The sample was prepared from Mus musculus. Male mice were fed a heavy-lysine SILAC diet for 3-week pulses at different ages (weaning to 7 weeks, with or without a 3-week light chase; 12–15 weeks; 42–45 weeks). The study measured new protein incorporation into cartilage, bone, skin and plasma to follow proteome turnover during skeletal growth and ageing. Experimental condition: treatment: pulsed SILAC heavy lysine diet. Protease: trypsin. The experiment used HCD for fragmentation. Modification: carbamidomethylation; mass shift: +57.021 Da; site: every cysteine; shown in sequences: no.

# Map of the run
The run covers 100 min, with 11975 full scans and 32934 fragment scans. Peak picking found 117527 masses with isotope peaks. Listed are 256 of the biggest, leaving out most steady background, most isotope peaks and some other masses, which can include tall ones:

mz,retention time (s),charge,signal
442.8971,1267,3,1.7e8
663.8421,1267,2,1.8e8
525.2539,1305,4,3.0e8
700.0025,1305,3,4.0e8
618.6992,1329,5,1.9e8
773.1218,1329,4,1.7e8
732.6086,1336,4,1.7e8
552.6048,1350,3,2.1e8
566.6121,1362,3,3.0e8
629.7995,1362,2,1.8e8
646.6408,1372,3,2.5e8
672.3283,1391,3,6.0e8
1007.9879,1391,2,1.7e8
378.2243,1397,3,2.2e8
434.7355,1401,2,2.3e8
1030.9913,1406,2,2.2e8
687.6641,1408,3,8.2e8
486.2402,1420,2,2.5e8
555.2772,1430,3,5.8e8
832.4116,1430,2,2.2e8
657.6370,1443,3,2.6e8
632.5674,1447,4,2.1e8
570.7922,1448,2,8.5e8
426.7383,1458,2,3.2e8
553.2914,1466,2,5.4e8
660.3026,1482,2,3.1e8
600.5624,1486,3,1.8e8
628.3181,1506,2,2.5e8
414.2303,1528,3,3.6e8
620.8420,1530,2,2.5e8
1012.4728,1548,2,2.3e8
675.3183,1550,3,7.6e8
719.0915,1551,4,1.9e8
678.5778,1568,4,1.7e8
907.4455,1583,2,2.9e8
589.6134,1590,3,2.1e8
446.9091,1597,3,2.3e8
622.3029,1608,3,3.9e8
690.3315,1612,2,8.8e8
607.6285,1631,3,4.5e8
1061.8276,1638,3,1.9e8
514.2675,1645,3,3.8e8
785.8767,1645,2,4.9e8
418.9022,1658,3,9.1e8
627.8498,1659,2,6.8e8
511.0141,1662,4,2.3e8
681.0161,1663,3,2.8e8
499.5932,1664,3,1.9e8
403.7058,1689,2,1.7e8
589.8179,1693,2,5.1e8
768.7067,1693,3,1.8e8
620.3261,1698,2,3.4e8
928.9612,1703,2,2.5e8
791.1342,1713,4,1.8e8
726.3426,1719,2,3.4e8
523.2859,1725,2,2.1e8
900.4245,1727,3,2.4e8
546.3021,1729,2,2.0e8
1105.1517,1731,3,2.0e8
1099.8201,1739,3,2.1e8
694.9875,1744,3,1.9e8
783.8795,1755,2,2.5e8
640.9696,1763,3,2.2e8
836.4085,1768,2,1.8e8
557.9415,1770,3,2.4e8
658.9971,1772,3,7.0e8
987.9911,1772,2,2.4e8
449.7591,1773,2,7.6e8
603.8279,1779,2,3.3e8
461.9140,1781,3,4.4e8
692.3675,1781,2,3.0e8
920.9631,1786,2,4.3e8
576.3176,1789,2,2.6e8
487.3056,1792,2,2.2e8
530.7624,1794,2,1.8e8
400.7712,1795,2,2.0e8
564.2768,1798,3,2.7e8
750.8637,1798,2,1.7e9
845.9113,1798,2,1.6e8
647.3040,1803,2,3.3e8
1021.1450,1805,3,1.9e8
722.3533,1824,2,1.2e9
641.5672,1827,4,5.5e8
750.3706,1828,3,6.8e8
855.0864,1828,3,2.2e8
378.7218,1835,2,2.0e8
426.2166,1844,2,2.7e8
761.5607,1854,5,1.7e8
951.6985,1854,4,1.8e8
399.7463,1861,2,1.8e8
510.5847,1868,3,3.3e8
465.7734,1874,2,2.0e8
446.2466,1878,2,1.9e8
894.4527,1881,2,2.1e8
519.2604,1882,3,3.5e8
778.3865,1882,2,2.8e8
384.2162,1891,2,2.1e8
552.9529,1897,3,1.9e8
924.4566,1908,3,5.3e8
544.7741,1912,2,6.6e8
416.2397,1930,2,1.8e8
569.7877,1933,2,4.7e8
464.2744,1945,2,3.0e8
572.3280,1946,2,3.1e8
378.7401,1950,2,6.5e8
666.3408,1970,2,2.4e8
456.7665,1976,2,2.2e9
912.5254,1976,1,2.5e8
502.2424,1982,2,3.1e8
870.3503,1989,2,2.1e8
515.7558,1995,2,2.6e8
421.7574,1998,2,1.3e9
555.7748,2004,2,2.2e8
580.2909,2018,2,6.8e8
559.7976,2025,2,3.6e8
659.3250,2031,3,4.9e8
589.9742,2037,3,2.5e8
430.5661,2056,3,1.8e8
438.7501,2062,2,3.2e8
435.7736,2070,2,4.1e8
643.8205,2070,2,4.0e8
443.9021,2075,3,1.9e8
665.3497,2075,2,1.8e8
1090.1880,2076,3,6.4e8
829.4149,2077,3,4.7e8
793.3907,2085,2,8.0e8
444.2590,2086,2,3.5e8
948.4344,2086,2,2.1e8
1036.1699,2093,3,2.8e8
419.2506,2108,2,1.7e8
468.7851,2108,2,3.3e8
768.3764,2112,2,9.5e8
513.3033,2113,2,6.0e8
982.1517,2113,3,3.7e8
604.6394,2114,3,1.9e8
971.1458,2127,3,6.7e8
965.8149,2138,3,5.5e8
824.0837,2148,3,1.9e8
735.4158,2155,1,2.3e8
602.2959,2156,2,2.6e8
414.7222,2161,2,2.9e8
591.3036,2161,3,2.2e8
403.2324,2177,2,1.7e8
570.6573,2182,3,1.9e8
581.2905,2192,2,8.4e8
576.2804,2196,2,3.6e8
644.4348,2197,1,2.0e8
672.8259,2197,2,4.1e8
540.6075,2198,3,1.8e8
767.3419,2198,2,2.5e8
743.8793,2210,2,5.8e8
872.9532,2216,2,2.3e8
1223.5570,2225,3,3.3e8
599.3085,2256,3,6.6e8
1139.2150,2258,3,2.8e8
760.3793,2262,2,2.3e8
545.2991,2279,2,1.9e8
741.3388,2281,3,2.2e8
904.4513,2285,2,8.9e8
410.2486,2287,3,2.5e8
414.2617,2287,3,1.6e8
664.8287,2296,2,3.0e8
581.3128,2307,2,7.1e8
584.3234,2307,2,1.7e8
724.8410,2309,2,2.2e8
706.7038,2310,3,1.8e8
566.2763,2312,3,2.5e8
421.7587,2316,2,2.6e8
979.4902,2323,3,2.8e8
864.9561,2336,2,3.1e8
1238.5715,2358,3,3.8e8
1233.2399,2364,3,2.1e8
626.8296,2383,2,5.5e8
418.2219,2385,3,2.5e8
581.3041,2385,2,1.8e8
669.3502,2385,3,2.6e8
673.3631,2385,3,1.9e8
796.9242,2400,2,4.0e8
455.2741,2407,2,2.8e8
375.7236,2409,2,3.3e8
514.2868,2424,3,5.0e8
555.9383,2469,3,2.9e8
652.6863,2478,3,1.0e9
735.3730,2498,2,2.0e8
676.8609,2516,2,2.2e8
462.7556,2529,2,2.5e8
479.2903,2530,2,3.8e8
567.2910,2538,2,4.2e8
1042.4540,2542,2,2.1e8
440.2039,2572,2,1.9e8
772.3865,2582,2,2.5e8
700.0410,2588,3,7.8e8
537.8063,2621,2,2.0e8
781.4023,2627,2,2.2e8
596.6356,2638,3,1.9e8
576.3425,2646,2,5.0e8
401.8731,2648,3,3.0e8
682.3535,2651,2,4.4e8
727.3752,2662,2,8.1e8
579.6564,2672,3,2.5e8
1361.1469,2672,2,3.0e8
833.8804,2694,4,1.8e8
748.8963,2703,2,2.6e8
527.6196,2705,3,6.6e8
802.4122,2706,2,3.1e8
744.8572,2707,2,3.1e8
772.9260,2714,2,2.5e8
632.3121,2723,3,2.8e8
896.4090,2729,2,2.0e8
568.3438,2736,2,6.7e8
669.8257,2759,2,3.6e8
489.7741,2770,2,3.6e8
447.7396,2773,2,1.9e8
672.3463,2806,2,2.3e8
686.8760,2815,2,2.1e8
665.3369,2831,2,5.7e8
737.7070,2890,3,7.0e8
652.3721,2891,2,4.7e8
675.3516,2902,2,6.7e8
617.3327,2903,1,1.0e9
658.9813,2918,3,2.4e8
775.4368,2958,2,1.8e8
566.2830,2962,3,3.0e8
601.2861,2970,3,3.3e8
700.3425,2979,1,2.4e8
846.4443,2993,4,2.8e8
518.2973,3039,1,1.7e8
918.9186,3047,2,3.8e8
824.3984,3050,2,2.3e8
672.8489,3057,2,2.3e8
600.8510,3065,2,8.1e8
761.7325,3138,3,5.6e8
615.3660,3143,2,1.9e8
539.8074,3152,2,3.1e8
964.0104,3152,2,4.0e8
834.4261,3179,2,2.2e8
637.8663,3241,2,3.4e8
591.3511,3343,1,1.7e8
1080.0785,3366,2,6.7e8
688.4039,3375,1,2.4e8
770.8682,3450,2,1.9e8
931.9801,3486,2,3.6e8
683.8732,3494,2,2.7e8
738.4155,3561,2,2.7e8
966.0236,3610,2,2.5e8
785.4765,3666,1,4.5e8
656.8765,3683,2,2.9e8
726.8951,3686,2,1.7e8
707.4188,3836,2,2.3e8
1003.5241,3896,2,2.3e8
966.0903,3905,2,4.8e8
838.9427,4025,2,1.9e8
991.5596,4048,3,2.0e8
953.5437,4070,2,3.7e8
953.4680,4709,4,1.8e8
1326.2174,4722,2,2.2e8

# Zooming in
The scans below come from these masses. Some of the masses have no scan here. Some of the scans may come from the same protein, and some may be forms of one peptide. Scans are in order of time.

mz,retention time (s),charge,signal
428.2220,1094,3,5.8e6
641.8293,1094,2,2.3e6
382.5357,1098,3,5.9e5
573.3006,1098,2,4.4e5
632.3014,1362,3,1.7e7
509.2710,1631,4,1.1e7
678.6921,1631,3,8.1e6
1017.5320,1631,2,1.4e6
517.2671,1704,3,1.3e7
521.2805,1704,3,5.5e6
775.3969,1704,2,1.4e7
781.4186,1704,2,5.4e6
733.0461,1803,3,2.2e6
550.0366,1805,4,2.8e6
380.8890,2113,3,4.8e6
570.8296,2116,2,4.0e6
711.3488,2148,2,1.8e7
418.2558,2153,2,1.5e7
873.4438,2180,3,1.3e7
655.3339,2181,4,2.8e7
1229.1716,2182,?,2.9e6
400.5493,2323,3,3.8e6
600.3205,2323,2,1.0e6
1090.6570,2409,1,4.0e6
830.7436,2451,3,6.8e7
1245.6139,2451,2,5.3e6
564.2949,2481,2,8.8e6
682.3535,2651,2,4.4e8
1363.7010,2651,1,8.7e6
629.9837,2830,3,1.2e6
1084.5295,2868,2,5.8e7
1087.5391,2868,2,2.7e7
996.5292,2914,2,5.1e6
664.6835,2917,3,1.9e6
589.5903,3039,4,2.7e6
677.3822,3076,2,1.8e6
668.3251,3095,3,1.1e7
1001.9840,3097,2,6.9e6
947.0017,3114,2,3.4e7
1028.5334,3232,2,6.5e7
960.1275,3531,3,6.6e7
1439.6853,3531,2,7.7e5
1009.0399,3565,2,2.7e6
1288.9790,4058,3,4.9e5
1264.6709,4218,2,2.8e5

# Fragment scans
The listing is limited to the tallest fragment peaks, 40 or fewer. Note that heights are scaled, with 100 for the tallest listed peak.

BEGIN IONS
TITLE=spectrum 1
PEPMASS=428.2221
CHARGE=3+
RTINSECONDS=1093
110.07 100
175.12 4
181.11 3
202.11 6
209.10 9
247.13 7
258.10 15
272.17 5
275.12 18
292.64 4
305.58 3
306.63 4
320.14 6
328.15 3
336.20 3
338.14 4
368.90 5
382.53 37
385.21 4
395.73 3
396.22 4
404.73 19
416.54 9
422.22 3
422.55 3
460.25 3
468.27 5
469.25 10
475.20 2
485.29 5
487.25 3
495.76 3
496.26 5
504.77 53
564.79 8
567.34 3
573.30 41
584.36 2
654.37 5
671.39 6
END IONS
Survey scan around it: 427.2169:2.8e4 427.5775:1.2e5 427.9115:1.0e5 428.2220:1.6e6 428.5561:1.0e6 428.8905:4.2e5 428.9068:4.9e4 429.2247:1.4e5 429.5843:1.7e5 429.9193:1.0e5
Call: HHAEHSVGRPR
Confidence: confident
Protein: Fibronectin (Fn1, P11276)
Peak labels:
110.07 Imm-H
504.77 y9++
573.30 y10++
382.53 y10+++
404.73 y7++
275.12 b2
469.25 y8++
209.10 HA internal
564.79 y10-NH3++
247.13 a2
320.14 HAE-H2O internal
671.39 y6
272.17 y2
485.29 y4
496.26 y9-NH3++
654.37 y6-NH3
468.27 y4-NH3
175.12 y1
338.14 HAE internal
306.63 b5++
396.22 y7-NH3++
181.11 HA-CO internal
336.20 y6++
567.34 y5-NH3
422.55 precursor-NH3+++
328.15 b3-H2O
422.22 precursor-H2O+++
395.73 y7-H2O++
495.76 y9-H2O++
460.25 y8-H2O++
475.20 b4
584.36 y5

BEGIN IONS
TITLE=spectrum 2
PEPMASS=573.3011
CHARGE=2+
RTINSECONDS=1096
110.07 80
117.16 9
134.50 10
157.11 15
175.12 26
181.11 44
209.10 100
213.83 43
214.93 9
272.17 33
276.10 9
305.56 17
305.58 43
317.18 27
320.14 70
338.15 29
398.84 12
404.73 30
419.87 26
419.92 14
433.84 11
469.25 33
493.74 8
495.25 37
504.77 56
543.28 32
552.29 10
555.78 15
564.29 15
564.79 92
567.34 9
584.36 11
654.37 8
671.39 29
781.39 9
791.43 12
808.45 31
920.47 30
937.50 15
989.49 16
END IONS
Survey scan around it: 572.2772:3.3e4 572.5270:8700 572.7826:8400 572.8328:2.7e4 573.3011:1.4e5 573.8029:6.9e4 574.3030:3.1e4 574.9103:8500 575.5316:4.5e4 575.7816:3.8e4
Relative to scan 1, the neutral mass is about 137.06 Da lighter. Shared peaks include that scan's y1, y2, y5, y6, y7++, y8++ and y9++. Moved by the same mass: scan 1's b4 to 338.15 (b3 here).
Call: HAEHSVGRPR
Confidence: confident
Protein: Fibronectin (Fn1, P11276)
Peak labels:
209.10 b2
564.79 precursor-NH3++
110.07 Imm-H
320.14 b3-H2O
504.77 y9++
181.11 a2
469.25 y8++
272.17 y2
808.45 y7
920.47 y8-NH3
404.73 y7++
338.15 b3
671.39 y6
175.12 y1
157.11 y1-H2O
564.29 precursor-H2O++
937.50 y8
791.43 y7-NH3
584.36 y5
567.34 y5-NH3
654.37 y6-NH3

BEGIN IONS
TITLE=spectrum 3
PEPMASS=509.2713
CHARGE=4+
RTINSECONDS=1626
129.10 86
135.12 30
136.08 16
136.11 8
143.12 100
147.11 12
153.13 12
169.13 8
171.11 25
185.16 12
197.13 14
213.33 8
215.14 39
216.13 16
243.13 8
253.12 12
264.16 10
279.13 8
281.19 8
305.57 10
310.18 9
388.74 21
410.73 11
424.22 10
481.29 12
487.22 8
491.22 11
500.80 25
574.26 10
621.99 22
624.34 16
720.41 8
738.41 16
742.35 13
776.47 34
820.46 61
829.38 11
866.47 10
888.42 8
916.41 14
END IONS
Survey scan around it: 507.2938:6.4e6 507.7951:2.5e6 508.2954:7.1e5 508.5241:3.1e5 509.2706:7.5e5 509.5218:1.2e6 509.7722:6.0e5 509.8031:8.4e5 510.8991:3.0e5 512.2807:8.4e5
Call: AVTGRGDSPASSKPVSINYK
Confidence: fairly confident
Protein: Fibronectin (Fn1, P11276)
Peak labels:
143.12 a2
129.10 y1-H2O
820.46 y7
171.11 b2
621.99 y18+++
136.08 Imm-Y
624.34 y5
147.11 y1
410.73 y7++
424.22 y3
310.18 y2

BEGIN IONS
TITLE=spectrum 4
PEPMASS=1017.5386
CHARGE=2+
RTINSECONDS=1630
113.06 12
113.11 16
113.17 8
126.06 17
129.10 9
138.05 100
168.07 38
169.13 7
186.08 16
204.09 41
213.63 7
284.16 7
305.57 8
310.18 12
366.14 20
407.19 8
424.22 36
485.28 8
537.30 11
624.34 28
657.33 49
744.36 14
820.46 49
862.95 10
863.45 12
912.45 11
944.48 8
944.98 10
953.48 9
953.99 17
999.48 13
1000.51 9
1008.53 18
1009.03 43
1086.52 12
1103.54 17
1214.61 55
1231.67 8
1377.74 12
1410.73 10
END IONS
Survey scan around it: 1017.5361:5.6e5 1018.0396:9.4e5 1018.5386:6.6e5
The same neutral mass as scan 3, in a different charge state and at about the same time. Shared peaks include scan 3's y2, y3, y5 and y7.
Call: AVTGRGDSPASSKPVSINYK
Confidence: confident
Protein: Fibronectin (Fn1, P11276)
Peak labels:
1214.61 b13
820.46 y7
657.33 b7
1009.03 precursor-NH3++
424.22 y3
624.34 y5
1008.53 precursor-H2O++
744.36 b8
999.48 b11
863.45 b18++ isotope
1377.74 y13
310.18 y2
1086.52 b12
912.45 b10
537.30 y4
862.95 b18++
944.98 b19++ isotope
1410.73 b15
129.10 y1-H2O
944.48 b19++
407.19 y3-NH3
485.28 b5
284.16 PVS internal

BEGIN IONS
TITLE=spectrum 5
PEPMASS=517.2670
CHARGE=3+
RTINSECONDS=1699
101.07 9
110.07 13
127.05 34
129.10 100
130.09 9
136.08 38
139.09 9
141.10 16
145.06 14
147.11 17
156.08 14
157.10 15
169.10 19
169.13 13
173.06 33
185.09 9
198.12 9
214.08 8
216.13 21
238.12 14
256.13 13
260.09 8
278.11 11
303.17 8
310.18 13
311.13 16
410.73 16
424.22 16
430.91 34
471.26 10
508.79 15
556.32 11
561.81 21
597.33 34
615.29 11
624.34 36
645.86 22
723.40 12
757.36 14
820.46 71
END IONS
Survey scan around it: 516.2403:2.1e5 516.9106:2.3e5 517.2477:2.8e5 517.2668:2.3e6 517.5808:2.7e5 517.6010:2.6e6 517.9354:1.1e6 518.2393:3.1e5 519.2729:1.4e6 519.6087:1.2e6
Against scan 3, this peptide measures about 484.28 Da lighter. Shared peaks include that scan's y1, y2, y3, y5, y7 and y7++.
Call: GDSPASSKPVSINYK
Confidence: confident
Protein: Fibronectin (Fn1, P11276)
Peak labels:
129.10 y1-H2O
820.46 y7
136.08 Imm-Y
624.34 y5
430.91 y12+++
597.33 y11++
173.06 b2
645.86 y12++
216.13 SK internal
561.81 y10++
169.10 PA internal
147.11 y1
410.73 y7++
424.22 y3
141.10 PA-CO internal
157.10 SP-CO internal
145.06 a2
238.12 SPA-H2O internal
310.18 y2
256.13 SPA internal
723.40 y6
278.11 NY internal
471.26 PASSK internal
185.09 SP internal
198.12 SK-H2O internal
130.09 y1-NH3
260.09 b3
303.17 SSK internal

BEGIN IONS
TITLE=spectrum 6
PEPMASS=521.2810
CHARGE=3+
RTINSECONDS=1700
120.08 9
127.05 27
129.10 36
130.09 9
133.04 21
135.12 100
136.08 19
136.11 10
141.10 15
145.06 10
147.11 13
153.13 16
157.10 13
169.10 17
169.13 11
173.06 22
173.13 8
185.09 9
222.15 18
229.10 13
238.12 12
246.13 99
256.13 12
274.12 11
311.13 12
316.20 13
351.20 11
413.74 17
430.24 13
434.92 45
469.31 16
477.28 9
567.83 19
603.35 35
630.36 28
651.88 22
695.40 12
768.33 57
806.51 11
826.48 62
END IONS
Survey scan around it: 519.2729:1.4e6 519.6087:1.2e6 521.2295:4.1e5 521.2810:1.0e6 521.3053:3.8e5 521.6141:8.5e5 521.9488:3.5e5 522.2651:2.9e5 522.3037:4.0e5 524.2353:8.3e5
Compared with scan 5, this peptide measures about 12.04 Da heavier. Shared peaks include that scan's b2. Shifted by that mass, divided by the ion's charge: scan 5's y10++ to 567.83, y11++ to 603.35, y12++ to 651.88, y12+++ to 434.92.
Call: GDSPASSK(+6)PVSINYK(+6)
Confidence: confident
Protein: Fibronectin (Fn1, P11276)
Peak labels:
135.12 y1-H2O
826.48 y7
434.92 y12+++
603.35 y11++
630.36 y5
173.06 b2
651.88 y12++
567.83 y10++
136.08 Imm-Y
413.74 y7++
153.13 y1
430.24 y3
316.20 y2
238.12 SPA-H2O internal
256.13 SPA internal
145.06 a2
136.11 y1-NH3
477.28 PASSK(+6) internal

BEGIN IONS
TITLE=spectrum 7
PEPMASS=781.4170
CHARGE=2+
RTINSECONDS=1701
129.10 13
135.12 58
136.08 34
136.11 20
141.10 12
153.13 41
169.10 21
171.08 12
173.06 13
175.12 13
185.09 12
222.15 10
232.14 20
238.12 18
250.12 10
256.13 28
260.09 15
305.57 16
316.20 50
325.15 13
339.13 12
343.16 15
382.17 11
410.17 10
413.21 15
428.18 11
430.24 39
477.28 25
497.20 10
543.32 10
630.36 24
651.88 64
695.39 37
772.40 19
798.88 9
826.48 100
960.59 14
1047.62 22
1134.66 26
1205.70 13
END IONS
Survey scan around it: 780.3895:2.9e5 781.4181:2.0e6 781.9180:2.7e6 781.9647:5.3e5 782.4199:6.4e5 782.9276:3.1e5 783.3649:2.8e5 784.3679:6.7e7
The same neutral mass as scan 6, in a different charge state and at about the same time. The peaks in common include scan 6's b2, y1, y2, y3, y5, y7 and y12++.
Call: GDSPASSK(+6)PVSINYK(+6)
Confidence: confident
Protein: Fibronectin (Fn1, P11276)
Peak labels:
826.48 y7
651.88 y12++
135.12 y1-H2O
316.20 y2
153.13 y1
430.24 y3
695.39 y13++
136.08 Imm-Y
256.13 SPA internal
1134.66 y10
477.28 PASSK(+6) internal
630.36 y5
1047.62 y9
169.10 PA internal
136.11 y1-NH3
238.12 SPA-H2O internal
343.16 SPAS internal
413.21 y3-NH3
260.09 b3
960.59 y8
1205.70 y11
173.06 b2
141.10 PA-CO internal
339.13 b4-H2O
185.09 SP internal
428.18 b5
222.15 SK(+6) internal
410.17 b5-H2O
543.32 y4
497.20 b6-H2O

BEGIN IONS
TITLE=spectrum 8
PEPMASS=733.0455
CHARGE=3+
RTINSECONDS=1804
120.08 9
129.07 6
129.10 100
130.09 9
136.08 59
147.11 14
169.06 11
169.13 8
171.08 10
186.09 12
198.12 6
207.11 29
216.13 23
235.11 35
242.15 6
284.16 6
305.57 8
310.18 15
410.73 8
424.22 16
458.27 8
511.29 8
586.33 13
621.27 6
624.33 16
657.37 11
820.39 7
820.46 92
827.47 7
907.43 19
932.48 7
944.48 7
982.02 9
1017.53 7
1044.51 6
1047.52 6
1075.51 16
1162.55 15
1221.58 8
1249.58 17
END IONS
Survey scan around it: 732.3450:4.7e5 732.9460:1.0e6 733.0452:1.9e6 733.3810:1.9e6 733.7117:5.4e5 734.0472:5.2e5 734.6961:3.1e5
Compared with scan 4, this peptide measures about 163.05 Da heavier. The peaks in common include scan 4's y2, y3, y5 and y7. Shifted by that mass: that scan's b7 to 820.39 (b8 here), b8 to 907.43 (b9 here), b10 to 1075.51 (b11 here), b11 to 1162.55 (b12 here), b12 to 1249.58 (b13 here).
Call: YAVTGRGDSPASSKPVSINYK
Confidence: confident
Protein: Fibronectin (Fn1, P11276)
Peak labels:
129.10 y1-H2O
820.46 y7
136.08 Imm-Y
235.11 b2
207.11 a2
216.13 SK internal
907.43 b9
1249.58 b13
1075.51 b11
424.22 y3
624.33 y5
310.18 y2
1162.55 b12
147.11 y1
130.09 y1-NH3
982.02 y19++
410.73 y7++
511.29 PVSIN internal
1221.58 a13
820.39 b8
1017.53 y20++
932.48 y18++
944.48 b19++
284.16 PVS internal
1047.52 a11
198.12 SK-H2O internal

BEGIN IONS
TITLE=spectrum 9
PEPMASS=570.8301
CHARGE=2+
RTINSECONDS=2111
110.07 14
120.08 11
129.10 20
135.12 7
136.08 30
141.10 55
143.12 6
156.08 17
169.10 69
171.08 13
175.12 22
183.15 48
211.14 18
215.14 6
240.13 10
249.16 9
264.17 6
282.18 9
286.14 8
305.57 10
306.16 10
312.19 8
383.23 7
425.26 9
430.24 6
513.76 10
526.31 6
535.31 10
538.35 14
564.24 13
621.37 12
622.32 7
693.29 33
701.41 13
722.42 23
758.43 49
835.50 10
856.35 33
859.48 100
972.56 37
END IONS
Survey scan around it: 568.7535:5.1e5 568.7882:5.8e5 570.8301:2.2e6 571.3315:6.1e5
Call: APITGYIIRH
Confidence: confident
Protein: Fibronectin (Fn1, P11276)
Peak labels:
859.48 y7
169.10 b2
141.10 a2
758.43 y6
183.15 PI-CO internal
972.56 y8
136.08 Imm-Y
211.14 PI internal
156.08 y1
538.35 y4
110.07 Imm-H
701.41 y5
535.31 y9++
425.26 y3
282.18 b3
312.19 PIT internal
383.23 b4
215.14 IT internal
526.31 y9-H2O++
264.17 b3-H2O
430.24 y7++

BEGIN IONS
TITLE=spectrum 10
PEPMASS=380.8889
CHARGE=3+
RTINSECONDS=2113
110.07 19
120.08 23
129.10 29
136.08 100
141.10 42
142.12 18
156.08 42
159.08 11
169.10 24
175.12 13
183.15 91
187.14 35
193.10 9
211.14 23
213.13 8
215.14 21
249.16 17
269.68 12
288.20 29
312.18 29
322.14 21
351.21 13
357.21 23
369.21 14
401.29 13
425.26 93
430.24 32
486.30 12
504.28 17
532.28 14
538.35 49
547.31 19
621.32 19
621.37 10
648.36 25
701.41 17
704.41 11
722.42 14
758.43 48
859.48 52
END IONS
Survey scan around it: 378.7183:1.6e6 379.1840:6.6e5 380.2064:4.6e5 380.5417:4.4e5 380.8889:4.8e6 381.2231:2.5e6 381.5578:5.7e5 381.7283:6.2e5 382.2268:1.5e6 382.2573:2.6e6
The same neutral mass as scan 9, at another charge and at about the same time. Shared peaks include that scan's b2, y1, y3, y4, y5, y6, y7 and y7++.
Call: APITGYIIRH
Confidence: confident
Protein: Fibronectin (Fn1, P11276)
Peak labels:
136.08 Imm-Y
425.26 y3
183.15 PI-CO internal
859.48 y7
538.35 y4
758.43 y6
156.08 y1
141.10 a2
187.14 IT-CO internal
430.24 y7++
312.18 y2
169.10 b2
211.14 PI internal
357.21 y9+++
215.14 IT internal
322.14 TGY internal
110.07 Imm-H
701.41 y5
369.21 PITG internal
532.28 PITGY internal
351.21 y5++
269.68 y4++
159.08 TG internal
213.13 y3++

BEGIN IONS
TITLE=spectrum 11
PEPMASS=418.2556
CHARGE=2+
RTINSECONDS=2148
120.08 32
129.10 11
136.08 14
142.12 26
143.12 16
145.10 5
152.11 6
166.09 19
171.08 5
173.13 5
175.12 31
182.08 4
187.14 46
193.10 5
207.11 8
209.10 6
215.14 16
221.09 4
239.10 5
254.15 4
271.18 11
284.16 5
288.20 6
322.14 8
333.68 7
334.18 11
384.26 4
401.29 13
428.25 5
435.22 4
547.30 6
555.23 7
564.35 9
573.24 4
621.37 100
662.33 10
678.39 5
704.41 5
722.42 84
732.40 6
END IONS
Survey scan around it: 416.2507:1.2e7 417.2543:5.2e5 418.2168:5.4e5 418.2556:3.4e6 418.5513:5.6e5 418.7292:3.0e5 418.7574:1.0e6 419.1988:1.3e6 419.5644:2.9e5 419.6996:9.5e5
Call: ITGYIIR
Confidence: confident
Protein: Fibronectin (Fn1, P11276)
Peak labels:
621.37 y5
722.42 y6
187.14 a2
175.12 y1
215.14 b2
136.08 Imm-Y
401.29 y3
334.18 GYI internal
271.18 y2-NH3
564.35 y4
322.14 TGY internal
288.20 y2
193.10 GY-CO internal
704.41 y6-H2O
221.09 GY internal
384.26 y3-NH3
435.22 b4
254.15 b3-H2O

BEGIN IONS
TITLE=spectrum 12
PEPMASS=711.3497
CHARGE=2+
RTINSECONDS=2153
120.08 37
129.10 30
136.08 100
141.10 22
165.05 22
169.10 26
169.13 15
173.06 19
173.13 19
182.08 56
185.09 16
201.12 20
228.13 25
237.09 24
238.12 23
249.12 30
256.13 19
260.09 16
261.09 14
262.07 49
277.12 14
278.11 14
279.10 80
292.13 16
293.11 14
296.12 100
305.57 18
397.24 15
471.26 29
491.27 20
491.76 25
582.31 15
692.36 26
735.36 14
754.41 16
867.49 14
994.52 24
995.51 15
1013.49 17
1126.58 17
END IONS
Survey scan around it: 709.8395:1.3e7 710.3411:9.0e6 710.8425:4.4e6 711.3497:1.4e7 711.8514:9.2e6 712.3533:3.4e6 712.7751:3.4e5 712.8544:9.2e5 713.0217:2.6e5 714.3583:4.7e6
Relative to scan 5, the neutral mass is about 128.09 Da lighter. Recurring here: scan 5's b2 and b3. Shifted by that mass: scan 5's y2 to 182.08 (y1 here), y3 to 296.12 (y2 here), y7 to 692.36 (y6 here).
Call: GDSPASSKPVSINY
Confidence: confident
Protein: Fibronectin (Fn1, P11276)
Peak labels:
296.12 y2
136.08 Imm-Y
279.10 y2-NH3
182.08 y1
471.26 PASSK internal
169.10 PA internal
692.36 y6
228.13 IN internal
994.52 y9
238.12 SPA-H2O internal
141.10 PA-CO internal
201.12 SI internal
173.13 SI-CO internal
173.06 b2
256.13 SPA internal
1013.49 b11
1126.58 b12
185.09 SP internal
260.09 b3
397.24 PVSI internal
278.11 y2-H2O

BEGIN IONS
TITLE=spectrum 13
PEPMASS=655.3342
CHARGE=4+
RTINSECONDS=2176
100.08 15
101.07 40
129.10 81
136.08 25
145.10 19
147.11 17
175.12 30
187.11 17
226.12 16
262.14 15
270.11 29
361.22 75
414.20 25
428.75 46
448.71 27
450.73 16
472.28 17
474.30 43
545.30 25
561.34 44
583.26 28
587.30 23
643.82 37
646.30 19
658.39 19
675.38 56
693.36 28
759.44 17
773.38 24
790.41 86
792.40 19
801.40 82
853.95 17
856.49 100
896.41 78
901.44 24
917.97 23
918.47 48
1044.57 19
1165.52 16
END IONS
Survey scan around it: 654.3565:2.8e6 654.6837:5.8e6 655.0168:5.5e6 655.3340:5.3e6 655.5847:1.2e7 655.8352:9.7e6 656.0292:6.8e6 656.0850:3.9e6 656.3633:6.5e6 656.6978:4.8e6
Call: KTEIDKPSQMQVTDVQDNSISVR
Confidence: confident
Protein: Fibronectin (Fn1, P11276)
Peak labels:
790.41 y7
801.40 b14++
361.22 y3
675.38 y6
918.47 y8
561.34 y5
474.30 y4
101.07 Imm-Q
643.82 b11++
175.12 y1
693.36 b12++
901.44 y8-NH3
773.38 y7-NH3
587.30 b5
792.40 b14-H2O++
472.28 b4
187.11 SV internal
450.73 y8-H2O++

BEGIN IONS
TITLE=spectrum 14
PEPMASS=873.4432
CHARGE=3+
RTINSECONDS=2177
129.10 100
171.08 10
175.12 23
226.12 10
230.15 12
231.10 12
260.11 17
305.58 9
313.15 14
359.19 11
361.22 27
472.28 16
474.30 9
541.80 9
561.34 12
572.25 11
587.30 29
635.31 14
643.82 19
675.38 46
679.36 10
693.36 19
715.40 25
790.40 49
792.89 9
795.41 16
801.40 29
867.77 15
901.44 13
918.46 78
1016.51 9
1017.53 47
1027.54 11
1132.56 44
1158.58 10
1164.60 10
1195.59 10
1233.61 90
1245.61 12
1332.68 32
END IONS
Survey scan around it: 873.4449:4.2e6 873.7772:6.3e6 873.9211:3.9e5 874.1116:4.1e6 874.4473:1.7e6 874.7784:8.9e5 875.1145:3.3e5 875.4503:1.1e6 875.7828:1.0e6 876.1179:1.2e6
The same neutral mass as scan 13, in a different charge state and at about the same time. Shared peaks include scan 13's b14++, y1, y3, y4, y5, y6, y7 and y8.
Call: KTEIDKPSQMQVTDVQDNSISVR
Confidence: confident
Protein: Fibronectin (Fn1, P11276)
Peak labels:
1233.61 y11
918.46 y8
790.40 y7
1017.53 y9
675.38 y6
1132.56 y10
1332.68 y12
587.30 b5
801.40 b14++
361.22 y3
715.40 b6
175.12 y1
693.36 b12++
643.82 b11++
260.11 QM internal
472.28 b4
867.77 precursor-NH3+++
313.15 PSQ internal
635.31 b11-NH3++
901.44 y8-NH3
231.10 TE internal
230.15 b2
561.34 y5
1245.61 y22++
1027.54 b9
359.19 b3
572.25 PSQMQ internal
1158.58 b10
792.89 b14-NH3++
474.30 y4
1016.51 y18++

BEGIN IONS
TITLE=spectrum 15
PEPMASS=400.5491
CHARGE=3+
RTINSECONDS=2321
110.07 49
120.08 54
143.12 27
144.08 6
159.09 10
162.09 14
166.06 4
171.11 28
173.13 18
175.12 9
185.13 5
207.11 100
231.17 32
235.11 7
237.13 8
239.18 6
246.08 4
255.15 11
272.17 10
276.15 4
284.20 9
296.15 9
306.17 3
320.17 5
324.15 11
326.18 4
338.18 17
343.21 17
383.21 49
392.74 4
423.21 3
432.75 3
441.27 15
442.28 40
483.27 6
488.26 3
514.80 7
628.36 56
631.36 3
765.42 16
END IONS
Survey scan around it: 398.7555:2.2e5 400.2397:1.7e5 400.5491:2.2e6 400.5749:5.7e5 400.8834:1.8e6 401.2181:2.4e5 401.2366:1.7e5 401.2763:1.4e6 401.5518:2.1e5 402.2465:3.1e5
Call: SFTVHWVAPR
Confidence: confident
Protein: Fibronectin (Fn1, P11276)
Peak labels:
207.11 a2
628.36 y5
120.08 Imm-F
110.07 Imm-H
383.21 y6++
442.28 y4
171.11 VA internal
143.12 VA-CO internal
338.18 TVH internal
343.21 y3
765.42 y6
324.15 HW internal
255.15 y2-NH3
159.09 Imm-W
272.17 y2
175.12 y1
296.15 HW-CO internal
237.13 VH internal
235.11 b2
483.27 y8++
320.17 TVH-H2O internal
326.18 y3-NH3
306.17 y5-NH3++
423.21 VHW internal
432.75 y7++

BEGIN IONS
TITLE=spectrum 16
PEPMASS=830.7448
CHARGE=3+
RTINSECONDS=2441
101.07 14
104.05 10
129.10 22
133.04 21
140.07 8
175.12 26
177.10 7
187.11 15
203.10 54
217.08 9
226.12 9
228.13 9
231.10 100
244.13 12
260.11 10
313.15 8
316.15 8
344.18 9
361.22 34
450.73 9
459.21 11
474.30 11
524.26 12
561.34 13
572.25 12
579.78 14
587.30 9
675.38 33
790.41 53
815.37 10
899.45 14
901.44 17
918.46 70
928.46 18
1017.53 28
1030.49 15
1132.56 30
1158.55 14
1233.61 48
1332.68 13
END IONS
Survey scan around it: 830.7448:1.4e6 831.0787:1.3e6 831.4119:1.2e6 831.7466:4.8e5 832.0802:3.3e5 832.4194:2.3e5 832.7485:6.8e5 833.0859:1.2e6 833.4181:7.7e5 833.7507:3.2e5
Compared with scan 13, this peptide measures about 128.10 Da lighter. Recurring here: that scan's y1, y3, y4, y5, y6, y7 and y8. Moved by the same mass, divided by the ion's charge: scan 13's b4 to 344.18 (b3 here), b5 to 459.21 (b4 here), b11++ to 579.78 (b10++ here).
Call: TEIDKPSQMQVTDVQDNSISVR
Confidence: confident
Protein: Fibronectin (Fn1, P11276)
Peak labels:
231.10 b2
918.46 y8
203.10 a2
790.41 y7
1233.61 y11
361.22 y3
675.38 y6
1132.56 y10
1017.53 y9
175.12 y1
901.44 y8-NH3
187.11 SV internal
1030.49 b9
899.45 b8
579.78 b10++
1158.55 b10
101.07 Imm-Q
561.34 y5
1332.68 y12
572.25 PSQMQ internal
244.13 DK internal
459.21 b4
474.30 y4
260.11 QM internal
104.05 Imm-M
450.73 y8-H2O++
228.13 QV internal
587.30 b5
217.08 TD internal
344.18 b3
313.15 PSQ internal
316.15 VTD internal

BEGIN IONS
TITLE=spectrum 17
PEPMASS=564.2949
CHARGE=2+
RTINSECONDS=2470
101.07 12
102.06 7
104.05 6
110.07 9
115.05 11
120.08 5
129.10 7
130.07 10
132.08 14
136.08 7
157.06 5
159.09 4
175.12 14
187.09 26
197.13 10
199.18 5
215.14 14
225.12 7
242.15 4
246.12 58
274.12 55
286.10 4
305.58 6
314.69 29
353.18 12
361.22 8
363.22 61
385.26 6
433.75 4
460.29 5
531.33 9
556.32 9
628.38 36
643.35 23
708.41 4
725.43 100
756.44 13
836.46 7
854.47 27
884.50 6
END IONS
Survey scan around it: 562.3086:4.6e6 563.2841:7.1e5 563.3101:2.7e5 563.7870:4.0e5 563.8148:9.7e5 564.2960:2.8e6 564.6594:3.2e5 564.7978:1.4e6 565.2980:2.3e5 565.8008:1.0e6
Call: SWEPPAVSVR
Confidence: confident
Protein: Fibronectin (Fn1, P11276)
Peak labels:
725.43 y7
363.22 y7++
246.12 a2
274.12 b2
628.38 y6
314.69 y6++
854.47 y8
175.12 y1
531.33 y5
361.22 y3
102.06 Imm-E
836.46 y8-H2O
460.29 y4
708.41 y7-NH3
159.09 Imm-W

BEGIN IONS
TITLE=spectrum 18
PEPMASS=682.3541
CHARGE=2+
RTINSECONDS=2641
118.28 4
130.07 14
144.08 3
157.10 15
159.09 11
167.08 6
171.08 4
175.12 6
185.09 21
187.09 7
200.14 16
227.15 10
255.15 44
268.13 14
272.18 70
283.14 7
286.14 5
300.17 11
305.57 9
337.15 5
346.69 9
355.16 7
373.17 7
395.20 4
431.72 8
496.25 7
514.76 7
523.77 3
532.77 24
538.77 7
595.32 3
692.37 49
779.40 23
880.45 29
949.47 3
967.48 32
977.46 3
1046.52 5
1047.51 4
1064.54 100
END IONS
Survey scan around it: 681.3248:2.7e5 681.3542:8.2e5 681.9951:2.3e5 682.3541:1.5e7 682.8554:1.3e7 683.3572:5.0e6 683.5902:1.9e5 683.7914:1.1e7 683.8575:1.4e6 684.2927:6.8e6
Call: WLPSTSPVTGYR
Confidence: confident
Protein: Fibronectin (Fn1, P11276)
Peak labels:
1064.54 y10
272.18 a2
692.37 y6
967.48 y9
880.45 y8
532.77 y10++
779.40 y7
185.09 PS internal
157.10 PS-CO internal
268.13 PST-H2O internal
159.09 Imm-W
300.17 b2
346.69 y6++
431.72 y8-H2O++
496.25 y4
373.17 PSTS internal
167.08 PS-H2O internal
175.12 y1
286.14 PST internal
1046.52 y10-H2O
395.20 y3
1047.51 y10-NH3
595.32 y5
949.47 y9-H2O
523.77 y10-H2O++

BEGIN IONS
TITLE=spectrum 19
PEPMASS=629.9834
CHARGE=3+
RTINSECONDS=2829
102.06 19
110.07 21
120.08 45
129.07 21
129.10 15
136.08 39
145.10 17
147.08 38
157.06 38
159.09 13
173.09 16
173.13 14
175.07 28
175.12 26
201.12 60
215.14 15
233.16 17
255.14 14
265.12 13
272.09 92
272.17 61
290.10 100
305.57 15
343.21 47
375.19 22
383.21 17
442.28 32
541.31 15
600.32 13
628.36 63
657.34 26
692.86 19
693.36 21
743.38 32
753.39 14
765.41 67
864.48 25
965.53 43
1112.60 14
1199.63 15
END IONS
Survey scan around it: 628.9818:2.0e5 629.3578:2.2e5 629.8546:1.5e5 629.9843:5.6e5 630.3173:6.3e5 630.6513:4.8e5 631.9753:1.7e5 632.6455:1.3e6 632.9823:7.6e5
Against scan 15, this peptide measures about 688.30 Da heavier. The peaks in common include scan 15's y1, y2, y3, y4, y5, y6 and y6++.
Call: SSDITANSFTVHWVAPR
Confidence: confident
Protein: Fibronectin (Fn1, P11276)
Peak labels:
290.10 b3
272.09 b3-H2O
765.41 y6
628.36 y5
272.17 y2
201.12 TV internal
343.21 y3
120.08 Imm-F
965.53 y8
147.08 a2
157.06 b2-H2O
743.38 y13++
442.28 y4
175.07 b2
175.12 y1
657.34 y11++
864.48 y7
110.07 Imm-H
693.36 y12++ isotope
692.86 y12++
383.21 y6++
145.10 TA-CO internal
173.09 TA internal
1199.63 y10
215.14 IT internal
1112.60 y9
255.14 y2-NH3
173.13 TV-CO internal
159.09 Imm-W
600.32 y10++

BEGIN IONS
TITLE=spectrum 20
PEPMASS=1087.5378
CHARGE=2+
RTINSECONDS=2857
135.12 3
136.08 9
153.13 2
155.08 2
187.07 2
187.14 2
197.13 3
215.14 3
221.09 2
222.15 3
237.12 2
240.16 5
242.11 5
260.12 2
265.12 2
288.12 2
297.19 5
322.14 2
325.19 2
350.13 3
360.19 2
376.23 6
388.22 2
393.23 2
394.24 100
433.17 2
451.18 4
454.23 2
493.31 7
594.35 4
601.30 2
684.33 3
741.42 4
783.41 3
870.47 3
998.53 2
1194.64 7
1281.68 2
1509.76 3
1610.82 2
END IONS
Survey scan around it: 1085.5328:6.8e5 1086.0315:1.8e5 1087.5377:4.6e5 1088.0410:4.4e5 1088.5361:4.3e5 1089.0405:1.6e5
Call: ITYGETGGNSPVQEFTVPGSK(+6)
Confidence: confident
Protein: Fibronectin (Fn1, P11276)
Peak labels:
394.24 y4
136.08 Imm-Y
493.31 y5
1194.64 y11
376.23 y4-H2O
242.11 PGS internal
297.19 y3
240.16 y2
594.35 y6
451.18 TYGE internal
741.42 y7
350.13 YGE internal
197.13 b2-H2O
870.47 y8
215.14 b2
1509.76 y15
135.12 y1-H2O
222.15 y2-H2O
221.09 YG internal
325.19 PVQ internal
998.53 y9
1281.68 y12
360.19 b3-H2O
454.23 PVQE internal
187.14 a2
601.30 PVQEF internal
265.12 TY internal
322.14 TYG internal
153.13 y1
155.08 PG internal
237.12 TY-CO internal
1610.82 y16
187.07 GE internal
288.12 GET internal

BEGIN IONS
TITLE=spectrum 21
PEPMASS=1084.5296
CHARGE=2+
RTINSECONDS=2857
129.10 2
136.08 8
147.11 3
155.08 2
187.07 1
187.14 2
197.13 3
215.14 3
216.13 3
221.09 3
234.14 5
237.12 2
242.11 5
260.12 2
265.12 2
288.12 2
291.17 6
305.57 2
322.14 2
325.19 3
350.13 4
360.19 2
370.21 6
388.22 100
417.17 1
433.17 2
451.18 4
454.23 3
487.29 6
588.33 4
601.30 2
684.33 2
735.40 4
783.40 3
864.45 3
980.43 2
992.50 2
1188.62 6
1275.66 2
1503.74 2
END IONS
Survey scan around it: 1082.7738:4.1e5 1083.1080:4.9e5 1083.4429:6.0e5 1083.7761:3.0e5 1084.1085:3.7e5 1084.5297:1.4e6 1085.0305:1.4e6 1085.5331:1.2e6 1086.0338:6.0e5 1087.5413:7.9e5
Against scan 20, this peptide measures about 6.02 Da lighter. Recurring here: that scan's b2. Shifted by that mass: that scan's y1 to 147.11, y2 to 234.14, y3 to 291.17, y4 to 388.22, y5 to 487.29.
Call: ITYGETGGNSPVQEFTVPGSK
Confidence: confident
Protein: Fibronectin (Fn1, P11276)
Peak labels:
388.22 y4
136.08 Imm-Y
487.29 y5
291.17 y3
370.21 y4-H2O
1188.62 y11
234.14 y2
242.11 PGS internal
588.33 y6
451.18 TYGE internal
735.40 y7
350.13 YGE internal
215.14 b2
197.13 b2-H2O
221.09 YG internal
216.13 y2-H2O
864.45 y8
325.19 PVQ internal
454.23 PVQE internal
147.11 y1
237.12 TY-CO internal
322.14 TYG internal
187.14 a2
129.10 y1-H2O
980.43 b10
1275.66 y12
265.12 TY internal
360.19 b3-H2O
992.50 y9
155.08 PG internal
1503.74 y15
288.12 GET internal
601.30 PVQEF internal
187.07 GE internal

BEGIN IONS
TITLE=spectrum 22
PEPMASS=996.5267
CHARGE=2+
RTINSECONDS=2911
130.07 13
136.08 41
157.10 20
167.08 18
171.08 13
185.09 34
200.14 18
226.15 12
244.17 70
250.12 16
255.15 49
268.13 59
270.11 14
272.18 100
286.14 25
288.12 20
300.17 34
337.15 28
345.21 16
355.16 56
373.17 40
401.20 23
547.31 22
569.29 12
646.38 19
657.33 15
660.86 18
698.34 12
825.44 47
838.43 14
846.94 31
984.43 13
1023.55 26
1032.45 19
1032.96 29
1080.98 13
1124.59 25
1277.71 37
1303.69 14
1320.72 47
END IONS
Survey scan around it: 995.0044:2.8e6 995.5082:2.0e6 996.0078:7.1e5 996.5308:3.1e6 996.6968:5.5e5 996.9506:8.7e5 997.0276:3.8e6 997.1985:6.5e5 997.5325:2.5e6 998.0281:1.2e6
Call: WLPSTSPVTGYR(cit)VTTTPK
Confidence: tentative
Protein: Fibronectin (Fn1, P11276), if the peptide is right
Peak labels:
272.18 a2
244.17 y2
268.13 PST-H2O internal
1320.72 y12
136.08 Imm-Y
373.17 PSTS internal
300.17 b2
185.09 PS internal
846.94 y16++
1023.55 y9
1124.59 y10
286.14 PST internal
401.20 TTTP internal
547.31 y5
157.10 PS-CO internal
646.38 y6
660.86 y12++
167.08 PS-H2O internal
345.21 y3
1303.69 y12-NH3
838.43 y16-NH3++
226.15 y2-H2O
569.29 PSTSPV internal

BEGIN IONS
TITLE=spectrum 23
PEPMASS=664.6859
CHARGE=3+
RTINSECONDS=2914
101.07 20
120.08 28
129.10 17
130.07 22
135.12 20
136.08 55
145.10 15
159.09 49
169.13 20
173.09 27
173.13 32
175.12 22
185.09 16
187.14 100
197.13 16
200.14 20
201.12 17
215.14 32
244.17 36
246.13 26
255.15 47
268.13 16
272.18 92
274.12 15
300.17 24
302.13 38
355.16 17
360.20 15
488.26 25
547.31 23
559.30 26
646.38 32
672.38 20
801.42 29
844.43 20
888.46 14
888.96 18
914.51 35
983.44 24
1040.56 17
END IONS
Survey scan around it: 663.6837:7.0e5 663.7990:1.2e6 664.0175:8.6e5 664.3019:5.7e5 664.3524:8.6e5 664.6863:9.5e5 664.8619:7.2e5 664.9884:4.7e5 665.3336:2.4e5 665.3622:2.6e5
Call: WLPSTSPVTGYR(cit)VTTTPK
Confidence: tentative
Protein: Fibronectin (Fn1, P11276), if the peptide is right
Peak labels:
272.18 a2
136.08 Imm-Y
159.09 Imm-W
244.17 y2
646.38 y6
300.17 b2
547.31 y5
129.10 y1-H2O

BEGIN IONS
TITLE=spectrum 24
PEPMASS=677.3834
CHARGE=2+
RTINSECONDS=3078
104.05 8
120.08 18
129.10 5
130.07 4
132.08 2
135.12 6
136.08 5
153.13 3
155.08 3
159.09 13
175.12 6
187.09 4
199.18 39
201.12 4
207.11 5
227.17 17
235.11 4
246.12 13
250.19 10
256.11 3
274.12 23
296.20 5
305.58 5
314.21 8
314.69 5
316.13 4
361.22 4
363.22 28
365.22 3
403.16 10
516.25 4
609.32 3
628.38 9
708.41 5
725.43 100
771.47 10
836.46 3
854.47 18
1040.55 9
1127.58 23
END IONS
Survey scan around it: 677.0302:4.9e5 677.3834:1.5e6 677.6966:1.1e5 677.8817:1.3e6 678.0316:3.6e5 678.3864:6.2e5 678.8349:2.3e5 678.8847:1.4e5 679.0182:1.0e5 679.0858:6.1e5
Compared with scan 17, the neutral mass is about 226.18 Da heavier. Recurring here: that scan's y1, y3, y6, y6++, y7, y7++ and y8.
Call: LISWEPPAVSVR
Confidence: confident
Protein: Fibronectin (Fn1, P11276)
Peak labels:
725.43 y7
199.18 a2
363.22 y7++
1127.58 y10
274.12 SW internal
854.47 y8
227.17 b2
159.09 Imm-W
246.12 SW-CO internal
403.16 SWE internal
1040.55 y9
628.38 y6
314.21 b3
175.12 y1
314.69 y6++
708.41 y7-NH3
296.20 b3-H2O
516.25 ISWE internal
201.12 IS internal
316.13 WE internal
361.22 y3
836.46 y8-H2O
256.11 SW-H2O internal
365.22 PPAV internal

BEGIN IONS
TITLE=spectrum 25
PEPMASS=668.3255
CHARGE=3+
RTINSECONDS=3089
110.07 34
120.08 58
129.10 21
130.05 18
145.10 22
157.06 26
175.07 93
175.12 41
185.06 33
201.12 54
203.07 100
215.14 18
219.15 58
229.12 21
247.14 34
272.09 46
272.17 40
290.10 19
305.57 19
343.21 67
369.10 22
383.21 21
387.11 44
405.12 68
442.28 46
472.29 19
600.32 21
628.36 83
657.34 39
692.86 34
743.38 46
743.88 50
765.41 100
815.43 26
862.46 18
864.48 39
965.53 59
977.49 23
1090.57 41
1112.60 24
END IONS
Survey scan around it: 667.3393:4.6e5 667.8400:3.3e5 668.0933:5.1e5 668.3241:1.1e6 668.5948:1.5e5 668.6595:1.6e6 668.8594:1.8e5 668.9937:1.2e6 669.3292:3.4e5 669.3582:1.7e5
Relative to scan 19, the neutral mass is about 115.03 Da heavier. Shared peaks include scan 19's y6++, y7, y8, y9, y10++, y11++, y12++ and y13++. Moved by the same mass: that scan's b2 to 290.10 (b3 here), b3 to 405.12 (b4 here).
Call: DSSDITANSFTVHWVAPR
Confidence: confident
Protein: Fibronectin (Fn1, P11276)
Peak labels:
203.07 b2
765.41 y6
175.07 a2
628.36 y5
405.12 b4
343.21 y3
965.53 y8
120.08 Imm-F
201.12 TV internal
743.88 y13++ isotope
743.38 y13++
272.09 b3-H2O
442.28 y4
387.11 b4-H2O
175.12 y1
272.17 y2
657.34 y11++
864.48 y7
110.07 Imm-H
692.86 y12++
185.06 b2-H2O
1112.60 y9
600.32 y10++
229.12 DI internal
383.21 y6++
290.10 b3
215.14 IT internal

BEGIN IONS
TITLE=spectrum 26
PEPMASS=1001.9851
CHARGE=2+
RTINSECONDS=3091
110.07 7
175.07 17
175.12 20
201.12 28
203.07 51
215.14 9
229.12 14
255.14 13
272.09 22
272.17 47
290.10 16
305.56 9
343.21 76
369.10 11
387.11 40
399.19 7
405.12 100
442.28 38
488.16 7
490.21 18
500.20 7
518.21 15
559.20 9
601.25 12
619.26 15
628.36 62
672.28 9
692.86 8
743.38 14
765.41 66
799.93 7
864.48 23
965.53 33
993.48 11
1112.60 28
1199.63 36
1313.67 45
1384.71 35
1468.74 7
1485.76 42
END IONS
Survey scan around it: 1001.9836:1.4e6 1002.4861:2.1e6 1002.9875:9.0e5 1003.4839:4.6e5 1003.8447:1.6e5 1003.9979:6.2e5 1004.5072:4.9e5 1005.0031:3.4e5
The same neutral mass as scan 25, in a different charge state and at about the same time. Recurring here: scan 25's y4, y5, y6, y7, y8, y9, y12++ and y13++.
Call: DSSDITANSFTVHWVAPR
Confidence: confident
Protein: Fibronectin (Fn1, P11276)
Peak labels:
405.12 b4
343.21 y3
765.41 y6
628.36 y5
203.07 b2
272.17 y2
1313.67 y11
1485.76 y13
387.11 b4-H2O
442.28 y4
1199.63 y10
1384.71 y12
965.53 y8
1112.60 y9
201.12 TV internal
864.48 y7
272.09 b3-H2O
175.12 y1
490.21 a5
175.07 a2
290.10 b3
619.26 b6
518.21 b5
743.38 y13++
229.12 DI internal
255.14 y2-NH3
601.25 b6-H2O
993.48 precursor-NH3++
215.14 IT internal
672.28 b7-H2O
692.86 y12++
110.07 Imm-H
500.20 b5-H2O
799.93 y14++
1468.74 y13-NH3

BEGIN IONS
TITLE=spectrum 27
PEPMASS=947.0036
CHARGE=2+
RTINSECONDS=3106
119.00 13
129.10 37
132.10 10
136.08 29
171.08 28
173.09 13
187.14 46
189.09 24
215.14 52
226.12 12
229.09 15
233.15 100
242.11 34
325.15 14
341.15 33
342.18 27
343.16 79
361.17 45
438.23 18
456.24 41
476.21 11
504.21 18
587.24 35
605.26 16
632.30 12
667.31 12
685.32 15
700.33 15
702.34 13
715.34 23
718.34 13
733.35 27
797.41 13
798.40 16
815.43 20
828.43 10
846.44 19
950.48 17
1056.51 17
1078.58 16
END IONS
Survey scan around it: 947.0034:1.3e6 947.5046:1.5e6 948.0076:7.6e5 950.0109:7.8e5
Call: STATINNIKPGADYTITL
Confidence: fairly confident
Protein: Fibronectin (Fn1, P11276)
Peak labels:
233.15 y2
343.16 b4-H2O
215.14 y2-H2O
361.17 b4
456.24 b5-H2O
242.11 b3-H2O
341.15 PGAD internal
136.08 Imm-Y
171.08 b2-H2O
342.18 INN internal
189.09 b2
815.43 b8
504.21 PGADY internal
950.48 y9
605.26 PGADYT internal
1078.58 y10
798.40 b8-NH3
229.09 NN internal
685.32 b7-NH3
173.09 TA internal
702.34 b7
797.41 b8-H2O
226.12 PGA internal
132.10 y1

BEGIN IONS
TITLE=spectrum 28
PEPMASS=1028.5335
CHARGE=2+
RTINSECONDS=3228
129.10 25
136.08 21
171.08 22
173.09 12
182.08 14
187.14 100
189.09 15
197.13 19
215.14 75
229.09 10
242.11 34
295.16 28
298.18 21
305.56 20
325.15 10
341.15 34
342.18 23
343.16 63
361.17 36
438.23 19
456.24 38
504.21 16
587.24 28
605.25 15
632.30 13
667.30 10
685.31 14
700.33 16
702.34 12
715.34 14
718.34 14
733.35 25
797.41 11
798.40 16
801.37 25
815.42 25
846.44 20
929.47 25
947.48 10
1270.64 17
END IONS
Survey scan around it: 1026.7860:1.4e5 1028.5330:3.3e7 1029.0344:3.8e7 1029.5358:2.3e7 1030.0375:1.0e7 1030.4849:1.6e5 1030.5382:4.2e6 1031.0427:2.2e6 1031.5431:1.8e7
Against scan 27, this peptide measures about 163.06 Da heavier. Recurring here: scan 27's b2, b4, b7 and b8. Shifted by that mass: that scan's y1 to 295.16 (y2 here).
Call: STATINNIKPGADYTITLY
Confidence: fairly confident
Protein: Fibronectin (Fn1, P11276)
Peak labels:
187.14 TI-CO internal
215.14 TI internal
343.16 b4-H2O
456.24 b5-H2O
361.17 b4
242.11 b3-H2O
341.15 PGAD internal
295.16 y2
815.42 b8
342.18 INN internal
171.08 b2-H2O
136.08 Imm-Y
197.13 TI-H2O internal
504.21 PGADY internal
798.40 b8-NH3
189.09 b2
605.25 PGADYT internal
182.08 y1
685.31 b7-NH3
173.09 TA internal
702.34 b7
797.41 b8-H2O
229.09 NN internal

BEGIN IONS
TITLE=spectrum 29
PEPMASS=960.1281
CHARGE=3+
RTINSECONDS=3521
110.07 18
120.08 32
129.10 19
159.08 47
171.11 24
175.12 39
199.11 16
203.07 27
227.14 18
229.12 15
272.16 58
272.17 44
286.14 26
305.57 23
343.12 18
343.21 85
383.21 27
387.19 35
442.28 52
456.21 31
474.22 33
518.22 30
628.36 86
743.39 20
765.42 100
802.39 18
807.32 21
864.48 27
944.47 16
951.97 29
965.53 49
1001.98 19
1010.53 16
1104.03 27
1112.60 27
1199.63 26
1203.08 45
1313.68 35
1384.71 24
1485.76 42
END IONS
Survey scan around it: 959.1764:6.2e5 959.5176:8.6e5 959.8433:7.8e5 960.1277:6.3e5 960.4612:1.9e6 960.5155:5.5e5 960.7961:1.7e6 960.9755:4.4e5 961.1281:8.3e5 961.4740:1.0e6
Relative to scan 26, the neutral mass is about 875.41 Da heavier. Recurring here: scan 26's y7, y8, y9, y10, y11, y12, y13 and y13++.
Call: TGLDSPTGFDSSDITANSFTVHWVAPR
Confidence: confident
Protein: Fibronectin (Fn1, P11276)
Peak labels:
765.42 y6
628.36 y5
343.21 y3
272.16 b3
442.28 y4
965.53 y8
159.08 b2
1203.08 y22++
272.17 y2
1485.76 y13
175.12 y1
1313.68 y11
387.19 b4
474.22 b5
120.08 Imm-F
456.21 b5-H2O
518.22 PTGFD internal
864.48 y7
383.21 y6++
1104.03 y20++
1112.60 y9
203.07 DS internal
1199.63 y10
286.14 GLD internal
1384.71 y12
171.11 GL internal
743.39 y13++
1001.98 y18++
110.07 Imm-H
199.11 PT internal
944.47 y17++
229.12 LD internal

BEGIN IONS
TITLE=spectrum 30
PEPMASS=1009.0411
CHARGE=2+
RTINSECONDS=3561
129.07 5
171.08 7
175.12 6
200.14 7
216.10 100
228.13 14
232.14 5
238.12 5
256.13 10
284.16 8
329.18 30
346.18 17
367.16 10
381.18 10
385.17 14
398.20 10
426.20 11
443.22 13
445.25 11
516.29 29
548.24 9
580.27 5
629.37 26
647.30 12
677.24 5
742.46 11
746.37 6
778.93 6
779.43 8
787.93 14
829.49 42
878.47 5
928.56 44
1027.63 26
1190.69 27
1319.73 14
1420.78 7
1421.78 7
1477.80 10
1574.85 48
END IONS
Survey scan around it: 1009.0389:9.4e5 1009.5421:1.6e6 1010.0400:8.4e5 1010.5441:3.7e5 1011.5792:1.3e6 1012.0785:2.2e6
Call: TNLNPGTEYVVSIIAVNGR
Confidence: confident
Protein: Fibronectin (Fn1, P11276)
Peak labels:
216.10 b2
1574.85 y15
928.56 y9
829.49 y8
329.18 b3
516.29 y5
1190.69 y11
629.37 y6
1027.63 y10
346.18 y3
385.17 PGTE internal
787.93 y15++
228.13 NL internal
1319.73 y12
443.22 b4
647.30 PGTEYV internal
426.20 b4-NH3
742.46 y7
445.25 y4
1477.80 y14
256.13 PGT internal
548.24 PGTEY internal
779.43 y15-H2O++ isotope
1421.78 y13 isotope
200.14 NL-CO internal
1420.78 y13
175.12 y1
778.93 y15-H2O++
238.12 PGT-H2O internal
580.27 b6-NH3
232.14 y2

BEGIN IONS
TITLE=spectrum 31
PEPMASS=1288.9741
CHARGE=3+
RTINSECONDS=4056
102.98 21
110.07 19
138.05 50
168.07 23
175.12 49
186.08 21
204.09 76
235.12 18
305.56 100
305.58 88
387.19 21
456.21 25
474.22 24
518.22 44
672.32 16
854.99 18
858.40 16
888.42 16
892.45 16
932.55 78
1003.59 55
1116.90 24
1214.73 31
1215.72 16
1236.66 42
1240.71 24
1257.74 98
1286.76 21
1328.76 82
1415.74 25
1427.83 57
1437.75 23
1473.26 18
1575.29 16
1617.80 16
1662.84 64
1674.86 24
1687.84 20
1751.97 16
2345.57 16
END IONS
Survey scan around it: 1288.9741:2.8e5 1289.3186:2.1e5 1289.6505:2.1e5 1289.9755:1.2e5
Call: TGLDSPTGFDSSDITAN(deam)SFTVHWVAPRAPITGYIIR isolated at M+1
Confidence: tentative
Other candidates: TGLDSPTGFDSSDITANSFTVHWVAPRAPITGYIIR isolated at M+2 (doubtful)
The 1 Da shift has two readings: isotope or deamidation.
Protein: Fibronectin (Fn1, P11276), if the peptide is right
Peak labels for the leading candidate:
932.55 y8
1003.59 y9
175.12 y1
518.22 PTGFD internal
456.21 b5-H2O
474.22 b5
387.19 b4
110.07 Imm-H
858.40 b9-H2O
672.32 b7

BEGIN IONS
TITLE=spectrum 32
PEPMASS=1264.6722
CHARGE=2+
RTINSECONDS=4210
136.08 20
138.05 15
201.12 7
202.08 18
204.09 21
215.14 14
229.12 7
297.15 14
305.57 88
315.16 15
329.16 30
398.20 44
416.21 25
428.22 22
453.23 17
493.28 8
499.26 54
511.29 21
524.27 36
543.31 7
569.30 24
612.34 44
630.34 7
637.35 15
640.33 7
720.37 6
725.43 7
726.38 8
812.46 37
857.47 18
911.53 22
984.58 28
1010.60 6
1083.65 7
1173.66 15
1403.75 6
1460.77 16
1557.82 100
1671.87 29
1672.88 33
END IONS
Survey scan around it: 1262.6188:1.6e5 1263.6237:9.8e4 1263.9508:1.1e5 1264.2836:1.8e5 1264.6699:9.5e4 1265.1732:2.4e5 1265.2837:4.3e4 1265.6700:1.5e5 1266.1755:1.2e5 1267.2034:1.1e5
Call: NSITLTNLNPGTEYVVSIIAVN(-nh3)GR
Confidence: leaning
Protein: Fibronectin (Fn1, P11276), if the peptide is right
Peak labels:
1557.82 y15
499.26 y5
612.34 y6
398.20 b4-H2O
812.46 y8
1672.88 y16 isotope
329.16 y3
1671.87 y16
416.21 b4
911.53 y9
428.22 y4
511.29 b5-H2O
136.08 Imm-Y
202.08 b2
857.47 b8
1460.77 y14
315.16 b3
1173.66 y11
215.14 IT internal
297.15 b3-H2O
726.38 b7-H2O
201.12 SI internal
630.34 b6
725.43 y7
1403.75 y13
1010.60 y10

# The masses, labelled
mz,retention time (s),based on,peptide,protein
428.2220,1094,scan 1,HHAEHSVGRPR,Fn1
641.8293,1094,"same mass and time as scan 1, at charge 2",HHAEHSVGRPR,Fn1
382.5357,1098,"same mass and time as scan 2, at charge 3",HAEHSVGRPR,Fn1
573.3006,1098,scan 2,HAEHSVGRPR,Fn1
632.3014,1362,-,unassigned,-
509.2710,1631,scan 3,AVTGRGDSPASSKPVSINYK,Fn1
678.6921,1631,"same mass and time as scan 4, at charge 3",AVTGRGDSPASSKPVSINYK,Fn1
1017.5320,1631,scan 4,AVTGRGDSPASSKPVSINYK,Fn1
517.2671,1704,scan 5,GDSPASSKPVSINYK,Fn1
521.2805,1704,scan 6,GDSPASSK(+6)PVSINYK(+6),Fn1
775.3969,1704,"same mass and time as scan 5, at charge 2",GDSPASSKPVSINYK,Fn1
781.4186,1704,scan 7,GDSPASSK(+6)PVSINYK(+6),Fn1
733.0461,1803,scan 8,YAVTGRGDSPASSKPVSINYK,Fn1
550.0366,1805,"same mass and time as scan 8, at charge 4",YAVTGRGDSPASSKPVSINYK,Fn1
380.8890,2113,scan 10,APITGYIIRH,Fn1
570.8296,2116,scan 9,APITGYIIRH,Fn1
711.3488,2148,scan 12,GDSPASSKPVSINY,Fn1
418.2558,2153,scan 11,ITGYIIR,Fn1
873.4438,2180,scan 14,KTEIDKPSQMQVTDVQDNSISVR,Fn1
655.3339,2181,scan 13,KTEIDKPSQMQVTDVQDNSISVR,Fn1
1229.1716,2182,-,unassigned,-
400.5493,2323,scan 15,SFTVHWVAPR,Fn1
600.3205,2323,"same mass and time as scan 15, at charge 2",SFTVHWVAPR,Fn1
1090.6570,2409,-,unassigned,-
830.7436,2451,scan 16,TEIDKPSQMQVTDVQDNSISVR,Fn1
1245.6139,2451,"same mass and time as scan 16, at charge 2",TEIDKPSQMQVTDVQDNSISVR,Fn1
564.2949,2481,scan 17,SWEPPAVSVR,Fn1
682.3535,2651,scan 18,WLPSTSPVTGYR,Fn1
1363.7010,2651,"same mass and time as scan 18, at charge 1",WLPSTSPVTGYR,Fn1
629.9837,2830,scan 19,SSDITANSFTVHWVAPR,Fn1
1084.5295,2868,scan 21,ITYGETGGNSPVQEFTVPGSK,Fn1
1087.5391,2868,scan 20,ITYGETGGNSPVQEFTVPGSK(+6),Fn1
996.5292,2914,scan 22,WLPSTSPVTGYR(cit)VTTTPK (only a guess),"Fn1, if the peptide is right"
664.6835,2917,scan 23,WLPSTSPVTGYR(cit)VTTTPK (only a guess),"Fn1, if the peptide is right"
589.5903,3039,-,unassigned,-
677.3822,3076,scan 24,LISWEPPAVSVR,Fn1
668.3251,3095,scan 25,DSSDITANSFTVHWVAPR,Fn1
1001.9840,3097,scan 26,DSSDITANSFTVHWVAPR,Fn1
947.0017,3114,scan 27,STATINNIKPGADYTITL,Fn1
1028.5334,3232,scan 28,STATINNIKPGADYTITLY,Fn1
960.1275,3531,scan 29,TGLDSPTGFDSSDITANSFTVHWVAPR,Fn1
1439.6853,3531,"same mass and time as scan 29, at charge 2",TGLDSPTGFDSSDITANSFTVHWVAPR,Fn1
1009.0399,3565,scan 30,TNLNPGTEYVVSIIAVNGR,Fn1
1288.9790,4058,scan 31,TGLDSPTGFDSSDITAN(deam)SFTVHWVAPRAPITGYIIR isolated at M+1 (only a guess),"Fn1, if the peptide is right"
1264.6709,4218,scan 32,NSITLTNLNPGTEYVVSIIAVN(-nh3)GR (uncertain),"Fn1, if the peptide is right"

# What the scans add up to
- Scans 1, 2, 3, 4, 5, 6, 7, 8, 9, 10, 11, 12, 13, 14, 15, 16, 17, 18, 19, 20, 21, 24, 25, 26, 27, 28, 29 and 30: 21 peptides of Fibronectin (Fn1, P11276). These scans cover residues 1446-1492, 1506-1524, 1555-1566 and 1570-1663 of its 2477 residues. Scans 22, 23, 31 and 32 may belong here too.